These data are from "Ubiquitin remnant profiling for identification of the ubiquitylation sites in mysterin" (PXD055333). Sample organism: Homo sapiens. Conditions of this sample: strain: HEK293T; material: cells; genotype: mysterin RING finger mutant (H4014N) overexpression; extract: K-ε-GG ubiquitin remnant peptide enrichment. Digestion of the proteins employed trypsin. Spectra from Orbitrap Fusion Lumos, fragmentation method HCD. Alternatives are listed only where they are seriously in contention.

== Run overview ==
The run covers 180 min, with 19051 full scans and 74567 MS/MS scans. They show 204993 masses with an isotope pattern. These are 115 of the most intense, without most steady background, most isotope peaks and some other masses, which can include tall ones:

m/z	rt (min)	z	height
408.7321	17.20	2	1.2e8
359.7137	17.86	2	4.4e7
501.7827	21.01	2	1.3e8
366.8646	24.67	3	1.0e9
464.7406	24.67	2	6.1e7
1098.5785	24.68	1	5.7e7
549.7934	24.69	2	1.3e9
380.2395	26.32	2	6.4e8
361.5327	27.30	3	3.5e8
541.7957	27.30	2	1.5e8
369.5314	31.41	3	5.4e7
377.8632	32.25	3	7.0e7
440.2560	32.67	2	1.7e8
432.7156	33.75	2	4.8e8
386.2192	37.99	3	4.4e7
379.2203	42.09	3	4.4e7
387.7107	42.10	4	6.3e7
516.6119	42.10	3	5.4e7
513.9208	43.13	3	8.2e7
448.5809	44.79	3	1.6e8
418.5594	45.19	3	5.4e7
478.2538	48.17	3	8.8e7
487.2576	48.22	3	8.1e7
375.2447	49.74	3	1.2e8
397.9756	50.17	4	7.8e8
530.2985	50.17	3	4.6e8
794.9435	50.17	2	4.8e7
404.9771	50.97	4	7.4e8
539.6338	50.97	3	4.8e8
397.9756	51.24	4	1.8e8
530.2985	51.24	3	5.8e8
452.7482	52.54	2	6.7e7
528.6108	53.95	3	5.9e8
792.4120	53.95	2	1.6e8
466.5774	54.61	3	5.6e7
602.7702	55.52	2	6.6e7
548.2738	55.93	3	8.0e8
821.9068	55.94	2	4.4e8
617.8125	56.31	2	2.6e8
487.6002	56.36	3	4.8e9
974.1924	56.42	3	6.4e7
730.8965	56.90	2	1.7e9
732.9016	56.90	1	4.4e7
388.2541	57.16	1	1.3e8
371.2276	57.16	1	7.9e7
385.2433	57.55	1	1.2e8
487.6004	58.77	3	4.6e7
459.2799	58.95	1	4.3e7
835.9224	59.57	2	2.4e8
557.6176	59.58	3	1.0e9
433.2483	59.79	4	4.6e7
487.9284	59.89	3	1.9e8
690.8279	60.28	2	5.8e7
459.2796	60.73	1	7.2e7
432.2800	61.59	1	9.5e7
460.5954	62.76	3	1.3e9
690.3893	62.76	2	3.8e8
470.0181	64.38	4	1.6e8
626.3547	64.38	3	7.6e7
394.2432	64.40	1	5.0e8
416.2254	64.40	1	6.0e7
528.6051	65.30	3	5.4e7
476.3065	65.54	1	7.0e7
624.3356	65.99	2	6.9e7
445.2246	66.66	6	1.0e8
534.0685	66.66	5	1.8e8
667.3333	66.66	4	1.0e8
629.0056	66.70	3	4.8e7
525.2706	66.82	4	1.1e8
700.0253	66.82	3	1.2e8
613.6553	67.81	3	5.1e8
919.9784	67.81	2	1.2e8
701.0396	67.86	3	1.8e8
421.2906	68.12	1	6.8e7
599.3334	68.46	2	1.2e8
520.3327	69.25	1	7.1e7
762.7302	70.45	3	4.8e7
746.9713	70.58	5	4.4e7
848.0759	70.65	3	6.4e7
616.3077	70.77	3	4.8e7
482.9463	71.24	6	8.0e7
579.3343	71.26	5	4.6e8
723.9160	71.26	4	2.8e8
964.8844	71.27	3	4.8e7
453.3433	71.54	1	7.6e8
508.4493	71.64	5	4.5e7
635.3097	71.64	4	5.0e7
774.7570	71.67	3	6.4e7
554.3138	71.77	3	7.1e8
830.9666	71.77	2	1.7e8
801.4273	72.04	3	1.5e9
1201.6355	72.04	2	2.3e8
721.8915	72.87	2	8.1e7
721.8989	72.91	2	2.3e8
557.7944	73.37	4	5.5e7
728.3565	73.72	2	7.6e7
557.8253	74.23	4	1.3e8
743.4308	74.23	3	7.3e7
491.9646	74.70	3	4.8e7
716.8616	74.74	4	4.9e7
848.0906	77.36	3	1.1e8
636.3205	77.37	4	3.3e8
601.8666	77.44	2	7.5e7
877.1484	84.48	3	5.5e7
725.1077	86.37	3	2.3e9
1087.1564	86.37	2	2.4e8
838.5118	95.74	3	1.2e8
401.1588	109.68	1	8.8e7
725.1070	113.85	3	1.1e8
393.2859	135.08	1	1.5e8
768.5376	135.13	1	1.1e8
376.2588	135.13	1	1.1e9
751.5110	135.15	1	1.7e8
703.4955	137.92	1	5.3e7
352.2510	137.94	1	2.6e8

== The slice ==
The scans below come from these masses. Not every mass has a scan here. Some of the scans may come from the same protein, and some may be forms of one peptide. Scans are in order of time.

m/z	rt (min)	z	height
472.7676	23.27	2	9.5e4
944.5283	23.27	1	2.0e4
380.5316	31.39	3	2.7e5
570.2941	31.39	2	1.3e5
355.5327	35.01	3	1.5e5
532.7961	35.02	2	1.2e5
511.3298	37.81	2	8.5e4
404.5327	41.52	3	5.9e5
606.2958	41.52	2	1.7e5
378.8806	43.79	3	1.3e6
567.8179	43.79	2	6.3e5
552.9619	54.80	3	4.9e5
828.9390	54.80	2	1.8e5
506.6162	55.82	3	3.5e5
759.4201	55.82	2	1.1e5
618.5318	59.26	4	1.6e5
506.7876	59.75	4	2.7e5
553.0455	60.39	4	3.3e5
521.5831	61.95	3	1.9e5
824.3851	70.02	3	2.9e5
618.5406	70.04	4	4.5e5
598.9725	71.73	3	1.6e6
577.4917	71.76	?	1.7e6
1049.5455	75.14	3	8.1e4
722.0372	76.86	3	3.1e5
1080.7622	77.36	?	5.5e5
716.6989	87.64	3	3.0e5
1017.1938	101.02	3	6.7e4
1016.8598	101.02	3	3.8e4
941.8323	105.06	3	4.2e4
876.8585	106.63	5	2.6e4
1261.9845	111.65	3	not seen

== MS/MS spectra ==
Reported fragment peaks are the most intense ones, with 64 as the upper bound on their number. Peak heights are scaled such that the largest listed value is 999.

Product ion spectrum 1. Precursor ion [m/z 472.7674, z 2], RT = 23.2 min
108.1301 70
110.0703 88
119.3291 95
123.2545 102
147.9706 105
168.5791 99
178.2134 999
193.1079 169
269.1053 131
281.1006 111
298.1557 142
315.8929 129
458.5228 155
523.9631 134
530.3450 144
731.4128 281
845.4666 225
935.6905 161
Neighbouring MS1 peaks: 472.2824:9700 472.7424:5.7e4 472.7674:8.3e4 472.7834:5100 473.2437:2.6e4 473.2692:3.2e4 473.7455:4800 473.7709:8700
What it could be:
- VNSNK(gg)LR [98%]
Source protein: Transcription termination factor 2 (TTF2, Q9UNY4)
Identified fragments:
- y3, 530.3450
- y5, 731.4128
- y6, 845.4666

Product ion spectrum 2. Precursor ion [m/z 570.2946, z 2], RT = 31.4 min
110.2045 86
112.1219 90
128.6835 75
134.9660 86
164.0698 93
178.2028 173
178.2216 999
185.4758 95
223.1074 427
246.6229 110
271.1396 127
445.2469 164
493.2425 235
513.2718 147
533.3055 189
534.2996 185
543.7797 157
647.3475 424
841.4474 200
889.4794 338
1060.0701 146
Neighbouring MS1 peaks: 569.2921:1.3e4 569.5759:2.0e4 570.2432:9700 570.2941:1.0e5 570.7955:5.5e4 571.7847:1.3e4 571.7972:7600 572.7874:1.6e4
What it could be:
- SYK(gg)NSGTIR [90%]
Source protein: Copine-1 (CPNE1, Q99829)
Identified fragments:
- y5, 533.3055
- y6, 647.3475
- y7, 889.4794
- y7^2, 445.2469
- b3, 493.2425
- a2, 223.1074

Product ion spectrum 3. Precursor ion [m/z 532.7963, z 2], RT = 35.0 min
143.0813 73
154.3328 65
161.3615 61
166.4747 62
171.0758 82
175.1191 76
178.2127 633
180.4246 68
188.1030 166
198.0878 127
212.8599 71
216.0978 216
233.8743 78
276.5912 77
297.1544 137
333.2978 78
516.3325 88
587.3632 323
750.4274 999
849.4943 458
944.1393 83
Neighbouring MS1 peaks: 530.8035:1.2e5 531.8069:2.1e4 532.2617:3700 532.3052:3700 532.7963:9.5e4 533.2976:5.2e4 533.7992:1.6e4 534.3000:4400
What it could be:
- NTVYAVK(gg)R [99%]
Source protein: Interleukin-1 receptor-associated kinase 1 (IRAK1, P51617)
Identified fragments:
- y1, 175.1191
- y4, 587.3632
- y5, 750.4274
- y6, 849.4943
- b2, 216.0978
- b2-18, 198.0878
- b3-18, 297.1544
- a2, 188.1030

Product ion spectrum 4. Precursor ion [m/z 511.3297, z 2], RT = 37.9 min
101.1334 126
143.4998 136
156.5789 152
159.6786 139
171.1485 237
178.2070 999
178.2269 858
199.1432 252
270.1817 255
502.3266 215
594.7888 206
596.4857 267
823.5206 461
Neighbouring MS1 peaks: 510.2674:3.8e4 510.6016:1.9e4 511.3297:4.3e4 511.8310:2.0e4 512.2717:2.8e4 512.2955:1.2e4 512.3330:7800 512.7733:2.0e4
What it could be:
- VVALHLK(gg)K [75%]
- VVALHLKK(gg) [10%]
The site of the modification is ambiguous.
Source protein: Transcription termination factor 2 (TTF2, Q9UNY4)
Identified fragments (first sequence):
- y3, 502.3266
- y6, 823.5206
- b2, 199.1432
- b3, 270.1817
- a2, 171.1485

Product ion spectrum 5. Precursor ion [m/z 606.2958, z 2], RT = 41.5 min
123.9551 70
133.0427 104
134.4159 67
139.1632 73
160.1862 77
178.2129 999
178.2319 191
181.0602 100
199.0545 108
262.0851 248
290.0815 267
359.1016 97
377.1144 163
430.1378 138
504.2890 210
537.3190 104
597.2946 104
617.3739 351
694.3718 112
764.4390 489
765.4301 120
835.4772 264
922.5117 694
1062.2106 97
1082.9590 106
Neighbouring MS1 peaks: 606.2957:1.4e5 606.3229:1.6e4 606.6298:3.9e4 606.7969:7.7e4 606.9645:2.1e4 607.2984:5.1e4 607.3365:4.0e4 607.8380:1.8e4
What it could be:
- C(cam)ESAFLSK(gg)R [99%]
Source protein: Large ribosomal subunit protein eL24 (RPL24, P83731)
Identified fragments:
- y3, 504.2890
- y4, 617.3739
- y5, 764.4390
- y6, 835.4772
- y7, 922.5117
- b2, 290.0815
- b3, 377.1144
- b3-18, 359.1016
- b4-18, 430.1378
- a1, 133.0427
- a2, 262.0851
- parent-18^2, 597.2946

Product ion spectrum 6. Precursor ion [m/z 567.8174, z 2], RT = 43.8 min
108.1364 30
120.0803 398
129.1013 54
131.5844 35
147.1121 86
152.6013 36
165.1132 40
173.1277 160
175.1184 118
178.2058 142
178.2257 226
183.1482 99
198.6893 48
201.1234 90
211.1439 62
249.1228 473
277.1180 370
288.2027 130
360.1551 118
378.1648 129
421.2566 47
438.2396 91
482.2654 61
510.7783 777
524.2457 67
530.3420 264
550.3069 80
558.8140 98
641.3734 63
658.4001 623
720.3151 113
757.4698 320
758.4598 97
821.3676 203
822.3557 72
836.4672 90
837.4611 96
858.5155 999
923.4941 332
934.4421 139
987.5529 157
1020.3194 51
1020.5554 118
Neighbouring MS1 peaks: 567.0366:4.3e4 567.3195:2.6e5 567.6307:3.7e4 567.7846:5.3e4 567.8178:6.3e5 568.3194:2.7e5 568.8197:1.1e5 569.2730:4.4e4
What it could be:
- FETVQK(gg)LR [99%]
Source protein: Copine-1 (CPNE1, Q99829)
Identified fragments:
- y1, 175.1184
- y2, 288.2027
- y3, 530.3420
- y4, 658.4001
- y5, 757.4698
- y6, 858.5155
- y7, 987.5529
- b2, 277.1180
- b3, 378.1648
- y4-17, 641.3734
- b3-18, 360.1551
- a2, 249.1228
- parent-18^2, 558.8140
- int. TV-28, 173.1277
- int. TV, 201.1234
- imm F, 120.0803

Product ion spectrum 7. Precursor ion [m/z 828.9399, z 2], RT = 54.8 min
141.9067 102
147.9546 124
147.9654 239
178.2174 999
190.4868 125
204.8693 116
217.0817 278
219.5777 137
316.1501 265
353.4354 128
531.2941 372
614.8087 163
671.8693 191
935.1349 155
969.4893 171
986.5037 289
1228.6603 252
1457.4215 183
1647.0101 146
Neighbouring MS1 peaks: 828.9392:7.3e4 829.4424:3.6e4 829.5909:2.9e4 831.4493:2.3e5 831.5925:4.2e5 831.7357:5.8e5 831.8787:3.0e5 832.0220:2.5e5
What it could be:
- SEVIK(gg)NNLNPTWK [90%]
Source protein: Copine-1 (CPNE1, Q99829)
Identified fragments:
- y4, 531.2941
- y8, 986.5037
- b2, 217.0817
- b3, 316.1501

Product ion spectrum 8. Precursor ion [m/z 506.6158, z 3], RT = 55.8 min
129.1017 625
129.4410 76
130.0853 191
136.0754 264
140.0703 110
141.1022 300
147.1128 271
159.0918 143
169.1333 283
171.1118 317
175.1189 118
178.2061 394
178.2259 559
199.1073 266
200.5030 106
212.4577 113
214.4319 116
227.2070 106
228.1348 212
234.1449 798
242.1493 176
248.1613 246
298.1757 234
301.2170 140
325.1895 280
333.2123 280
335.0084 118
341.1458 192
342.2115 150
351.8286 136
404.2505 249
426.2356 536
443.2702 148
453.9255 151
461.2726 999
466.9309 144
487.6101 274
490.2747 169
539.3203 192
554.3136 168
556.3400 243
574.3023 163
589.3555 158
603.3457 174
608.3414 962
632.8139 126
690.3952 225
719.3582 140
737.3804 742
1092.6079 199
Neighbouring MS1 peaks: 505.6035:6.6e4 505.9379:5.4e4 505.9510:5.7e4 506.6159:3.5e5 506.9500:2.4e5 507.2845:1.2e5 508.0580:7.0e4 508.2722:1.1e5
What it could be:
- TPVQIK(gg)EFGAVSK [99%]
Source protein: U3 small nucleolar RNA-associated protein 15 homolog (UTP15, Q8TED0)
Identified fragments:
- y1, 147.1128
- y2, 234.1449
- y3, 333.2123
- y4, 404.2505
- y5, 461.2726
- y6, 608.3414
- y7, 737.3804
- y9, 1092.6079
- b2, 199.1073
- b3, 298.1757
- b4, 426.2356
- b5, 539.3203
- y1-18, 129.1017
- y1-17, 130.0853
- a2, 171.1118
- int. VQ, 228.1348
- int. QI, 242.1493
- int. PVQ, 325.1895

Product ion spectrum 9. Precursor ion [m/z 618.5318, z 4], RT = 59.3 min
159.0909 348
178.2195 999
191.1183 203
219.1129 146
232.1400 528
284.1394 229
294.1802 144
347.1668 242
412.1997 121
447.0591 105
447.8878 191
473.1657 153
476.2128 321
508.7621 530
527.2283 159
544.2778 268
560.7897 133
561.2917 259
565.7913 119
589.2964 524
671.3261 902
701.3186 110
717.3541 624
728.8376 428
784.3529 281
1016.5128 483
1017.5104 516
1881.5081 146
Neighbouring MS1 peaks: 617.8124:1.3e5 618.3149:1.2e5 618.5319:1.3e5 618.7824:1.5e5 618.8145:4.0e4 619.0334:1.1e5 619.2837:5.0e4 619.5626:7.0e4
What it could be:
- WC(cam)GSIPWQDPDSKEHSVSNK(gg) [35%]
- WC(cam)GSIPWQDPDSK(gg)EHSVSNK [25%]
- another sequence or form [40%]
The site of the modification is ambiguous.
Source protein: Transcription termination factor 2 (TTF2, Q9UNY4), if the peptide is right
Identified fragments (first sequence):
- y4, 561.2917
- y11^2, 671.3261
- y11^3, 447.8878
- y12^2, 728.8376
- b6, 701.3186
- y4-17, 544.2778
- y13-17^2, 784.3529
- b4-18, 473.1657
- int. PWQ, 412.1997
- int. PWQD, 527.2283
- imm W, 159.0909

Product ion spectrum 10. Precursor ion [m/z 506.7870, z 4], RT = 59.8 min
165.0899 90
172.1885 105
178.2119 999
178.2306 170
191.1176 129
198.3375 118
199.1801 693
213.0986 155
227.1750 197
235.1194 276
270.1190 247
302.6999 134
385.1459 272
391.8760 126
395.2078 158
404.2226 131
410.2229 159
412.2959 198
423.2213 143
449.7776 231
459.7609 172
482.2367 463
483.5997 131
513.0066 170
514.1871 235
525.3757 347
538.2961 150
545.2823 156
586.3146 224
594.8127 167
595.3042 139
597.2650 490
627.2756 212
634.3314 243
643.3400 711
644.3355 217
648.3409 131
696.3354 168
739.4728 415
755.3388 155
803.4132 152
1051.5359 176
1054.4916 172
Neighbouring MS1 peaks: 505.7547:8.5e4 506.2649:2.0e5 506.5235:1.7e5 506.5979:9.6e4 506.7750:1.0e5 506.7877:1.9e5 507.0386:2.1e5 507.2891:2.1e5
What it could be:
- KLVAIVDPHIK(gg)VDSGYR [99%]
Source protein: Neutral alpha-glucosidase AB (GANAB, Q14697)
Identified fragments:
- y3, 395.2078
- y4, 482.2367
- y5, 597.2650
- y6, 696.3354
- y9^2, 594.8127
- y10^2, 643.3400
- y13^3, 538.2961
- b4, 412.2959
- b5, 525.3757
- b7, 739.4728
- y10-18^2, 634.3314

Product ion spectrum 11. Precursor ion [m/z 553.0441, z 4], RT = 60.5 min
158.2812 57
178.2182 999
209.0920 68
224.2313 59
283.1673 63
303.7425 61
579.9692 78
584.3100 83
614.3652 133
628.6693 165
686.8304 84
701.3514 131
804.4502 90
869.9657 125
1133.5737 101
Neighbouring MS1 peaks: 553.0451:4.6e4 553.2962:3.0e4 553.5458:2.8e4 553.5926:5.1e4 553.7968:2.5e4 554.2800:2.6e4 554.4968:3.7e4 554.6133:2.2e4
What it could be: no reliable match

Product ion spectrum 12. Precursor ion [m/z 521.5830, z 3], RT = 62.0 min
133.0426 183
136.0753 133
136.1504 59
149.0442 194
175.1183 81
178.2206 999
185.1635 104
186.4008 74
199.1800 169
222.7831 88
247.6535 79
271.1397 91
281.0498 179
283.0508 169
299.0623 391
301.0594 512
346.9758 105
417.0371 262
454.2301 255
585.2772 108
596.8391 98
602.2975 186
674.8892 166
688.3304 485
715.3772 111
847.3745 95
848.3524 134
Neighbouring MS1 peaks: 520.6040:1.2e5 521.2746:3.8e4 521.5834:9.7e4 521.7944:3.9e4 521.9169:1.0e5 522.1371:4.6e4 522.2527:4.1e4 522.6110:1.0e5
What it could be:
- MK(gg)VELC(cam)SFSGYK [90%]
Source protein: Large ribosomal subunit protein eL24 (RPL24, P83731)
Identified fragments:
- y4, 454.2301
- y6, 688.3304
- b4, 602.2975
- b5, 715.3772
- imm C(cam), 133.0426
- imm Y, 136.0753

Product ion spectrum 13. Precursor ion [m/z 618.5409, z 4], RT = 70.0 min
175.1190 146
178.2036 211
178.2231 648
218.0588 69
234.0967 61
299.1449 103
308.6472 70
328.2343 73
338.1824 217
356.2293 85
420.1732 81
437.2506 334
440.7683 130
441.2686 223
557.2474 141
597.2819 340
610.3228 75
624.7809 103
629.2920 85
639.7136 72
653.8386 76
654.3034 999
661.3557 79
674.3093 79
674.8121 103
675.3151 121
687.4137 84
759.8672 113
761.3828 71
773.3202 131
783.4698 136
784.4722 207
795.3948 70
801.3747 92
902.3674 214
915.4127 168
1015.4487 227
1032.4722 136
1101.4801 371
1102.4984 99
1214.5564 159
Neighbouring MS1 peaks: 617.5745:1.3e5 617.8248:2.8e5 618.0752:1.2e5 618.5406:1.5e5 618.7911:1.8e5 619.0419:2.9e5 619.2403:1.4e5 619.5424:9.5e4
What it could be:
- GTHNFSEELK(gg)IGEGGFGC(cam)VYR [99%]
Source protein: Interleukin-1 receptor-associated kinase 1 (IRAK1, P51617)
Identified fragments:
- y1, 175.1190
- y2, 338.1824
- y3, 437.2506
- y4, 597.2819
- y4^2, 299.1449
- y5, 654.3034
- y6, 801.3747
- y8, 915.4127
- y10, 1101.4801
- y11, 1214.5564
- b5, 557.2474
- b7, 773.3202
- b8, 902.3674
- b9, 1015.4487
- b10^2, 629.2920
- int. GC(cam), 218.0588
- int. LK(gg)-28, 328.2343
- int. LK(gg), 356.2293

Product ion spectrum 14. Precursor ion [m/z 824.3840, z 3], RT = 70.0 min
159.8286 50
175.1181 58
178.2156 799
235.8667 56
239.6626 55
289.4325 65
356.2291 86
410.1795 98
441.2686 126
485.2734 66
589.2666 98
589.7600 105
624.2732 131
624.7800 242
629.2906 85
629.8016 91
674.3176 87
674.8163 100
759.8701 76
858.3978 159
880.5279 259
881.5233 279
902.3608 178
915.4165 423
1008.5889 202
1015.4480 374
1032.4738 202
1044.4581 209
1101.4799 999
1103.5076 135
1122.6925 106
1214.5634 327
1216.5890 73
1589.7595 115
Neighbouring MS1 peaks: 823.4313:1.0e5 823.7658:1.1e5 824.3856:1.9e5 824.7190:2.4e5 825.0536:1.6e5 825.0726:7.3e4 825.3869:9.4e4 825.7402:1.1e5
The same neutral mass as scan 13, in a different charge state and at about the same time. Recurring here: that scan's b8, b9, b10^2, y1, y8, y10 and y11.
What it could be:
- GTHNFSEELK(gg)IGEGGFGC(cam)VYR [90%]
Source protein: Interleukin-1 receptor-associated kinase 1 (IRAK1, P51617)
Identified fragments:
- y1, 175.1181
- y7, 858.3978
- y8, 915.4165
- y9, 1044.4581
- y10, 1101.4799
- y11, 1214.5634
- b4, 410.1795
- b8, 902.3608
- b9, 1015.4480
- b10^2, 629.2906
- int. LK(gg), 356.2291
- int. ELK(gg), 485.2734

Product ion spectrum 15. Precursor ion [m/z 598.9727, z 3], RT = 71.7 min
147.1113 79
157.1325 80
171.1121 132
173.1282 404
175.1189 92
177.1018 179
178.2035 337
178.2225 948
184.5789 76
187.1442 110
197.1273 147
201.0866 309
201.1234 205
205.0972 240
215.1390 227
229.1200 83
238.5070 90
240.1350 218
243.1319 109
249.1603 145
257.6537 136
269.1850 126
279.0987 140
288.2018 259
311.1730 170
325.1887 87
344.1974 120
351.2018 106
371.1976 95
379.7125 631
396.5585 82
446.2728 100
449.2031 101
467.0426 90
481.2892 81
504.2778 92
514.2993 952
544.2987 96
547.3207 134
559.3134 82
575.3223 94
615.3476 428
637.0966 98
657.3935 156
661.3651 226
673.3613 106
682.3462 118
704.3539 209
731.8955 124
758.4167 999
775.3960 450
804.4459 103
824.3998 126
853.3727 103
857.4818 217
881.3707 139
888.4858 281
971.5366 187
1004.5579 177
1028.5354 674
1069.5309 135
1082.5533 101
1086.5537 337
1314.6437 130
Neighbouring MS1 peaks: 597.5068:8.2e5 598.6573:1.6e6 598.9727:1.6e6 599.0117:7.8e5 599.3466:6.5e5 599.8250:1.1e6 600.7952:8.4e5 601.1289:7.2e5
What it could be:
- FGIYDIDNK(gg)TPELR [99%]
Source protein: Copine-1 (CPNE1, Q99829)
Identified fragments:
- y1, 175.1189
- y2, 288.2018
- y4, 514.2993
- y4^2, 257.6537
- y5, 615.3476
- y6, 857.4818
- y7, 971.5366
- y8, 1086.5537
- y10, 1314.6437
- b2, 205.0972
- y8-17, 1069.5309
- a2, 177.1018
- int. GIYD, 449.2031

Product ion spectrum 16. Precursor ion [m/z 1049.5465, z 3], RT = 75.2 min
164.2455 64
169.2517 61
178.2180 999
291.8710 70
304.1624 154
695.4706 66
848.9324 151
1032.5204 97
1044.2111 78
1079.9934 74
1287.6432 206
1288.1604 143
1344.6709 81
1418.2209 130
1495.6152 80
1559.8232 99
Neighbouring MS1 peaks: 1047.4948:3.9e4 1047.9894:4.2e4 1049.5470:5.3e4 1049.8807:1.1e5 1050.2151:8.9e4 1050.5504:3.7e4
What it could be:
- AIQFLHQDSPSLIHGDIK(gg)SSNVLLDER [60%]
- another sequence or form [40%]
Source protein: Interleukin-1 receptor-associated kinase 1 (IRAK1, P51617), if the peptide is right
Identified fragments:
- y2, 304.1624
- y9, 1032.5204
- y13, 1559.8232
- y14^2, 848.9324
- y22^2, 1287.6432

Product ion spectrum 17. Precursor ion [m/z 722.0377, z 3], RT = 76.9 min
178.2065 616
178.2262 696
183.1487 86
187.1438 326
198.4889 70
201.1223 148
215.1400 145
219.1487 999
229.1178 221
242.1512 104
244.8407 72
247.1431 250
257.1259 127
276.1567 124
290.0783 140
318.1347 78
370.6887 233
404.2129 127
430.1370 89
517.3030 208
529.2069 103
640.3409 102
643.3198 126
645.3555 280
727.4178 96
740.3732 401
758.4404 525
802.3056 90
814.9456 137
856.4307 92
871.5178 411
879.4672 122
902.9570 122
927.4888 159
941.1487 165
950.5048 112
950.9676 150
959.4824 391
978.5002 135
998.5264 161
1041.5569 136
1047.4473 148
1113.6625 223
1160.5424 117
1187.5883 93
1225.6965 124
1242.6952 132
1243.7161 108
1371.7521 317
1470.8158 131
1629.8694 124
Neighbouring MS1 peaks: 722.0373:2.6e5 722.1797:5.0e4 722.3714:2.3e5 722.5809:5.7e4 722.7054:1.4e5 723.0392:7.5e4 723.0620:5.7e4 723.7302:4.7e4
What it could be:
- FVC(cam)EGTVEEK(gg)ILQLQEK [99%]
Source protein: Transcription termination factor 2 (TTF2, Q9UNY4)
Identified fragments:
- y2, 276.1567
- y3, 404.2129
- y4, 517.3030
- y5, 645.3555
- y6, 758.4404
- y7, 871.5178
- y8, 1113.6625
- y9, 1242.6952
- y10, 1371.7521
- y11, 1470.8158
- y13^2, 814.9456
- y14^2, 879.4672
- y15^2, 959.4824
- b2, 247.1431
- y15-17^2, 950.9676
- a2, 219.1487
- int. TV, 201.1223
- int. VE, 229.1178
- int. LQ, 242.1512
- int. C(cam)E, 290.0783

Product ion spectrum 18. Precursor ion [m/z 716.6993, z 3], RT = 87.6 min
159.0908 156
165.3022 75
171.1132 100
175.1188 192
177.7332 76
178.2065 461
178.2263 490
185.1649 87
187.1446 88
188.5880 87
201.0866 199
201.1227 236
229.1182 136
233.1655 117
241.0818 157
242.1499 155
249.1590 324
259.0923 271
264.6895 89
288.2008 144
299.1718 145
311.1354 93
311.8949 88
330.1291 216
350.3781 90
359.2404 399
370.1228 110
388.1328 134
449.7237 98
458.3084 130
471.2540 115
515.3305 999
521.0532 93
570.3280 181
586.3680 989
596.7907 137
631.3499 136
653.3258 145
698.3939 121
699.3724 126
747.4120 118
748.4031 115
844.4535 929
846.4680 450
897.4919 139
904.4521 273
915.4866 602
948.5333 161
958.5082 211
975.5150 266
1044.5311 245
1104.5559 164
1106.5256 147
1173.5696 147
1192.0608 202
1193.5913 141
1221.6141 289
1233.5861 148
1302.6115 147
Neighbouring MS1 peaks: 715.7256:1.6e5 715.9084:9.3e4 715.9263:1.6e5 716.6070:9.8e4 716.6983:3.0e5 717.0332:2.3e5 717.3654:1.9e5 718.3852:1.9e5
What it could be:
- YLK(gg)DLVEEEAEEAGVALR [99%]
Source protein: Interleukin-1 receptor-associated kinase 1 (IRAK1, P51617)
Identified fragments:
- y1, 175.1188
- y2, 288.2008
- y3, 359.2404
- y4, 458.3084
- y5, 515.3305
- y6, 586.3680
- y8, 844.4535
- y9, 915.4866
- y10, 1044.5311
- y11, 1173.5696
- y12, 1302.6115
- b5, 747.4120
- b6, 846.4680
- b7, 975.5150
- b8, 1104.5559
- b9, 1233.5861
- a2, 249.1590
- int. VA, 171.1132
- int. EA, 201.0866
- int. DL-28, 201.1227
- int. DL, 229.1182
- int. EE-18, 241.0818
- int. EE, 259.0923
- int. AGVA, 299.1718
- int. EEA, 330.1291
- int. EEE-18, 370.1228
- int. EEE, 388.1328
- int. LK(gg)D, 471.2540
- int. K(gg)DLV, 570.3280

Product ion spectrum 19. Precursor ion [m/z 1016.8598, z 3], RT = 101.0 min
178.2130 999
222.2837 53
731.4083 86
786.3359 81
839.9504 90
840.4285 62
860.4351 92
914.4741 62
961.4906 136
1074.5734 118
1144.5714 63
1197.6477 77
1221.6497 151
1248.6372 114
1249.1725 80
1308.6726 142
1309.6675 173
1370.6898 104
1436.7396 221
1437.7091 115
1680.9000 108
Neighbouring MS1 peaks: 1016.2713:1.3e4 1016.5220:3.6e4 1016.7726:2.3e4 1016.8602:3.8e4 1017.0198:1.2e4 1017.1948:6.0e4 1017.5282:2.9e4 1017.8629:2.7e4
What it could be:
- LKENADLEWTAVK(gg)QSFLTEVEQLSR [80%]
- LK(gg)ENADLEWTAVKQSFLTEVEQLSR [10%]
The site of the modification is ambiguous.
Source protein: Interleukin-1 receptor-associated kinase 1 (IRAK1, P51617)
Identified fragments (first sequence):
- y6, 731.4083
- y7, 860.4351
- y8, 961.4906
- y9, 1074.5734
- y10, 1221.6497
- y11, 1308.6726
- y12, 1436.7396
- y13^2, 839.9504
- b12, 1370.6898
- b15^2, 914.4741
- b24^2, 1437.7091
- y11 13C, 1309.6675

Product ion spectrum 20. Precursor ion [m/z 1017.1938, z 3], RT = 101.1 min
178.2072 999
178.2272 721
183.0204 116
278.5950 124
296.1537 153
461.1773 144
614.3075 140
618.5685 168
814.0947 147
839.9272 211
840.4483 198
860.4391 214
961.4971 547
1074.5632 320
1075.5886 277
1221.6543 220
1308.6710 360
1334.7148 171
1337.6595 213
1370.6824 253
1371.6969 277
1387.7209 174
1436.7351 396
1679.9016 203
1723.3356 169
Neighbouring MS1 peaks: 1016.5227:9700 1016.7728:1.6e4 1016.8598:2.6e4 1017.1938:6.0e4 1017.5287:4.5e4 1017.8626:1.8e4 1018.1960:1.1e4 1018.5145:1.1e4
What it could be:
- LKENADLEWTAVK(gg)QSFLTEVEQLSR with an M+1 precursor [90%]
Source protein: Interleukin-1 receptor-associated kinase 1 (IRAK1, P51617)
Identified fragments:
- y7, 860.4391
- y8, 961.4971
- y9, 1074.5632
- y10, 1221.6543
- y11, 1308.6710
- y12, 1436.7351
- y13^2, 839.9272
- b12, 1370.6824
- b22^2, 1337.6595
- b12 13C, 1371.6969

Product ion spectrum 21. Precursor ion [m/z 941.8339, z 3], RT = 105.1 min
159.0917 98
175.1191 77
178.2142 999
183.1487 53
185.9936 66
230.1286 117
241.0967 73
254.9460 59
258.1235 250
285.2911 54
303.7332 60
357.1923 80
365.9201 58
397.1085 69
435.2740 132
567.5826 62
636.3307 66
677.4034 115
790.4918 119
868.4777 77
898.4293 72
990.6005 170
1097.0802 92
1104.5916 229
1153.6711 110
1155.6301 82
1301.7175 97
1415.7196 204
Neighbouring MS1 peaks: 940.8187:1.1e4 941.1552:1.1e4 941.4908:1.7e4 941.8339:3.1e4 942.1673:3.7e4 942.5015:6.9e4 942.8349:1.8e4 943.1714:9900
What it could be:
- WAVTGTPIQNNLLDM(ox)YSLLK(gg)FLR [90%]
Source protein: Transcription termination factor 2 (TTF2, Q9UNY4)
Identified fragments:
- y1, 175.1191
- y3, 435.2740
- y4, 677.4034
- y5, 790.4918
- y7, 990.6005
- y8, 1153.6711
- y10, 1415.7196
- y17^2, 1104.5916
- b2, 258.1235
- b3, 357.1923
- a2, 230.1286
- imm W, 159.0917

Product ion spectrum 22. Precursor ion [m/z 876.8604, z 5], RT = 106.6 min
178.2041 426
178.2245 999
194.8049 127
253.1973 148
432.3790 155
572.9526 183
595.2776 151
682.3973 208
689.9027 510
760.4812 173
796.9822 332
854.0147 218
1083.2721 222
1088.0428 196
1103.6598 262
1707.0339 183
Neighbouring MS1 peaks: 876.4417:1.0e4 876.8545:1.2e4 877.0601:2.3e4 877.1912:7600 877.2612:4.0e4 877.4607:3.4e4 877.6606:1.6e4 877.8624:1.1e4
What it could be:
- TPELRDDDFLGGAEC(cam)SLGQIVSSQVLTLPLMLK(gg)PGKPAGR [60%]
- another sequence or form [40%]
Source protein: Copine-1 (CPNE1, Q99829), if the peptide is right
Identified fragments:
- y7, 682.3973
- y12^2, 689.9027
- y14^2, 796.9822
- y20^2, 1103.6598

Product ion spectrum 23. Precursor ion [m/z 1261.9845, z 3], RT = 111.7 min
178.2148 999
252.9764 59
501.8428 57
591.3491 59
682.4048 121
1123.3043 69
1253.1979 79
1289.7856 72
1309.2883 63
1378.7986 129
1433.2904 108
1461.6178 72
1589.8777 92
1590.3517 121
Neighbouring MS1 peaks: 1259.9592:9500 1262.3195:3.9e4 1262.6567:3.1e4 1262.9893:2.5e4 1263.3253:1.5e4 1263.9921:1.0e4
What it could be:
- DDDFLGGAEC(cam)SLGQIVSSQVLTLPLMLK(gg)PGKPAGR [60%]
- another sequence or form [40%]
Source protein: Copine-1 (CPNE1, Q99829), if the peptide is right
Identified fragments:
- y7, 682.4048
- y12, 1378.7986
- y24^2, 1309.2883
- y30^2, 1589.8777

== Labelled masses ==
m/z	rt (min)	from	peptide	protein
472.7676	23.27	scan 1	VNSNK(gg)LR	TTF2
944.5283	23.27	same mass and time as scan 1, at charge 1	VNSNK(gg)LR	TTF2
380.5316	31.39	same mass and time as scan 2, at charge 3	SYK(gg)NSGTIR	CPNE1
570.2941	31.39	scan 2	SYK(gg)NSGTIR	CPNE1
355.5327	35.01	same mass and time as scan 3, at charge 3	NTVYAVK(gg)R	IRAK1
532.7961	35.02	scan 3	NTVYAVK(gg)R	IRAK1
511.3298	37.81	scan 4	VVALHLK(gg)K (site uncertain)	TTF2
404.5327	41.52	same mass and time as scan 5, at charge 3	C(cam)ESAFLSK(gg)R	RPL24
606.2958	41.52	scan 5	C(cam)ESAFLSK(gg)R	RPL24
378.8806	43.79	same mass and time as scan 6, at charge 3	FETVQK(gg)LR	CPNE1
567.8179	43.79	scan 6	FETVQK(gg)LR	CPNE1
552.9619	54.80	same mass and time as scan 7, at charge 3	SEVIK(gg)NNLNPTWK	CPNE1
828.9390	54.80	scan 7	SEVIK(gg)NNLNPTWK	CPNE1
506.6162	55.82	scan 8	TPVQIK(gg)EFGAVSK	UTP15
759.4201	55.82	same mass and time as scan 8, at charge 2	TPVQIK(gg)EFGAVSK	UTP15
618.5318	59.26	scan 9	WC(cam)GSIPWQDPDSKEHSVSNK(gg) (only a guess)	TTF2, if the peptide is right
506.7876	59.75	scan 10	KLVAIVDPHIK(gg)VDSGYR	GANAB
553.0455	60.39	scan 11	not assigned	-
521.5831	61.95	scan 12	MK(gg)VELC(cam)SFSGYK	RPL24
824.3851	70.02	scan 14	GTHNFSEELK(gg)IGEGGFGC(cam)VYR	IRAK1
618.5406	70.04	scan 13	GTHNFSEELK(gg)IGEGGFGC(cam)VYR	IRAK1
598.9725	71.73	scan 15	FGIYDIDNK(gg)TPELR	CPNE1
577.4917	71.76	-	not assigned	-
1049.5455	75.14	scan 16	AIQFLHQDSPSLIHGDIK(gg)SSNVLLDER (uncertain)	IRAK1, if the peptide is right
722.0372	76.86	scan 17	FVC(cam)EGTVEEK(gg)ILQLQEK	TTF2
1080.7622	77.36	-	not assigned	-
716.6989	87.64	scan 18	YLK(gg)DLVEEEAEEAGVALR	IRAK1
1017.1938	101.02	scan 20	LKENADLEWTAVK(gg)QSFLTEVEQLSR with an M+1 precursor	IRAK1
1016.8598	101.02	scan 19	LKENADLEWTAVK(gg)QSFLTEVEQLSR (site uncertain)	IRAK1
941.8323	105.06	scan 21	WAVTGTPIQNNLLDM(ox)YSLLK(gg)FLR	TTF2
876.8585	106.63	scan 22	TPELRDDDFLGGAEC(cam)SLGQIVSSQVLTLPLMLK(gg)PGKPAGR (uncertain)	CPNE1, if the peptide is right
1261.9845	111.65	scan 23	DDDFLGGAEC(cam)SLGQIVSSQVLTLPLMLK(gg)PGKPAGR (uncertain)	CPNE1, if the peptide is right

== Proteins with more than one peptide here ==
- Scans 1, 4, 17 and 21: 4 peptides of Transcription termination factor 2 (TTF2, Q9UNY4). These scans cover residues 664-670, 762-784, 1024-1031 and 1116-1132 of its 1162 residues. Scan 9 may belong here too.
- Scans 2, 6, 7 and 15: 4 peptides of Copine-1 (CPNE1, Q99829). These scans cover residues 68-89, 178-190 and 254-262 of its 537 residues. Scans 22 and 23 may belong here too.
- Scans 3, 13, 14, 18, 19 and 20: 4 peptides of Interleukin-1 receptor-associated kinase 1 (IRAK1, P51617). These scans cover residues 208-228, 233-265 and 433-450 of its 712 residues. Scan 16 may belong here too.
- Scans 5 and 12: 2 peptides of Large ribosomal subunit protein eL24 (RPL24, P83731). These scans cover residues 1-12 and 36-44 of its 157 residues.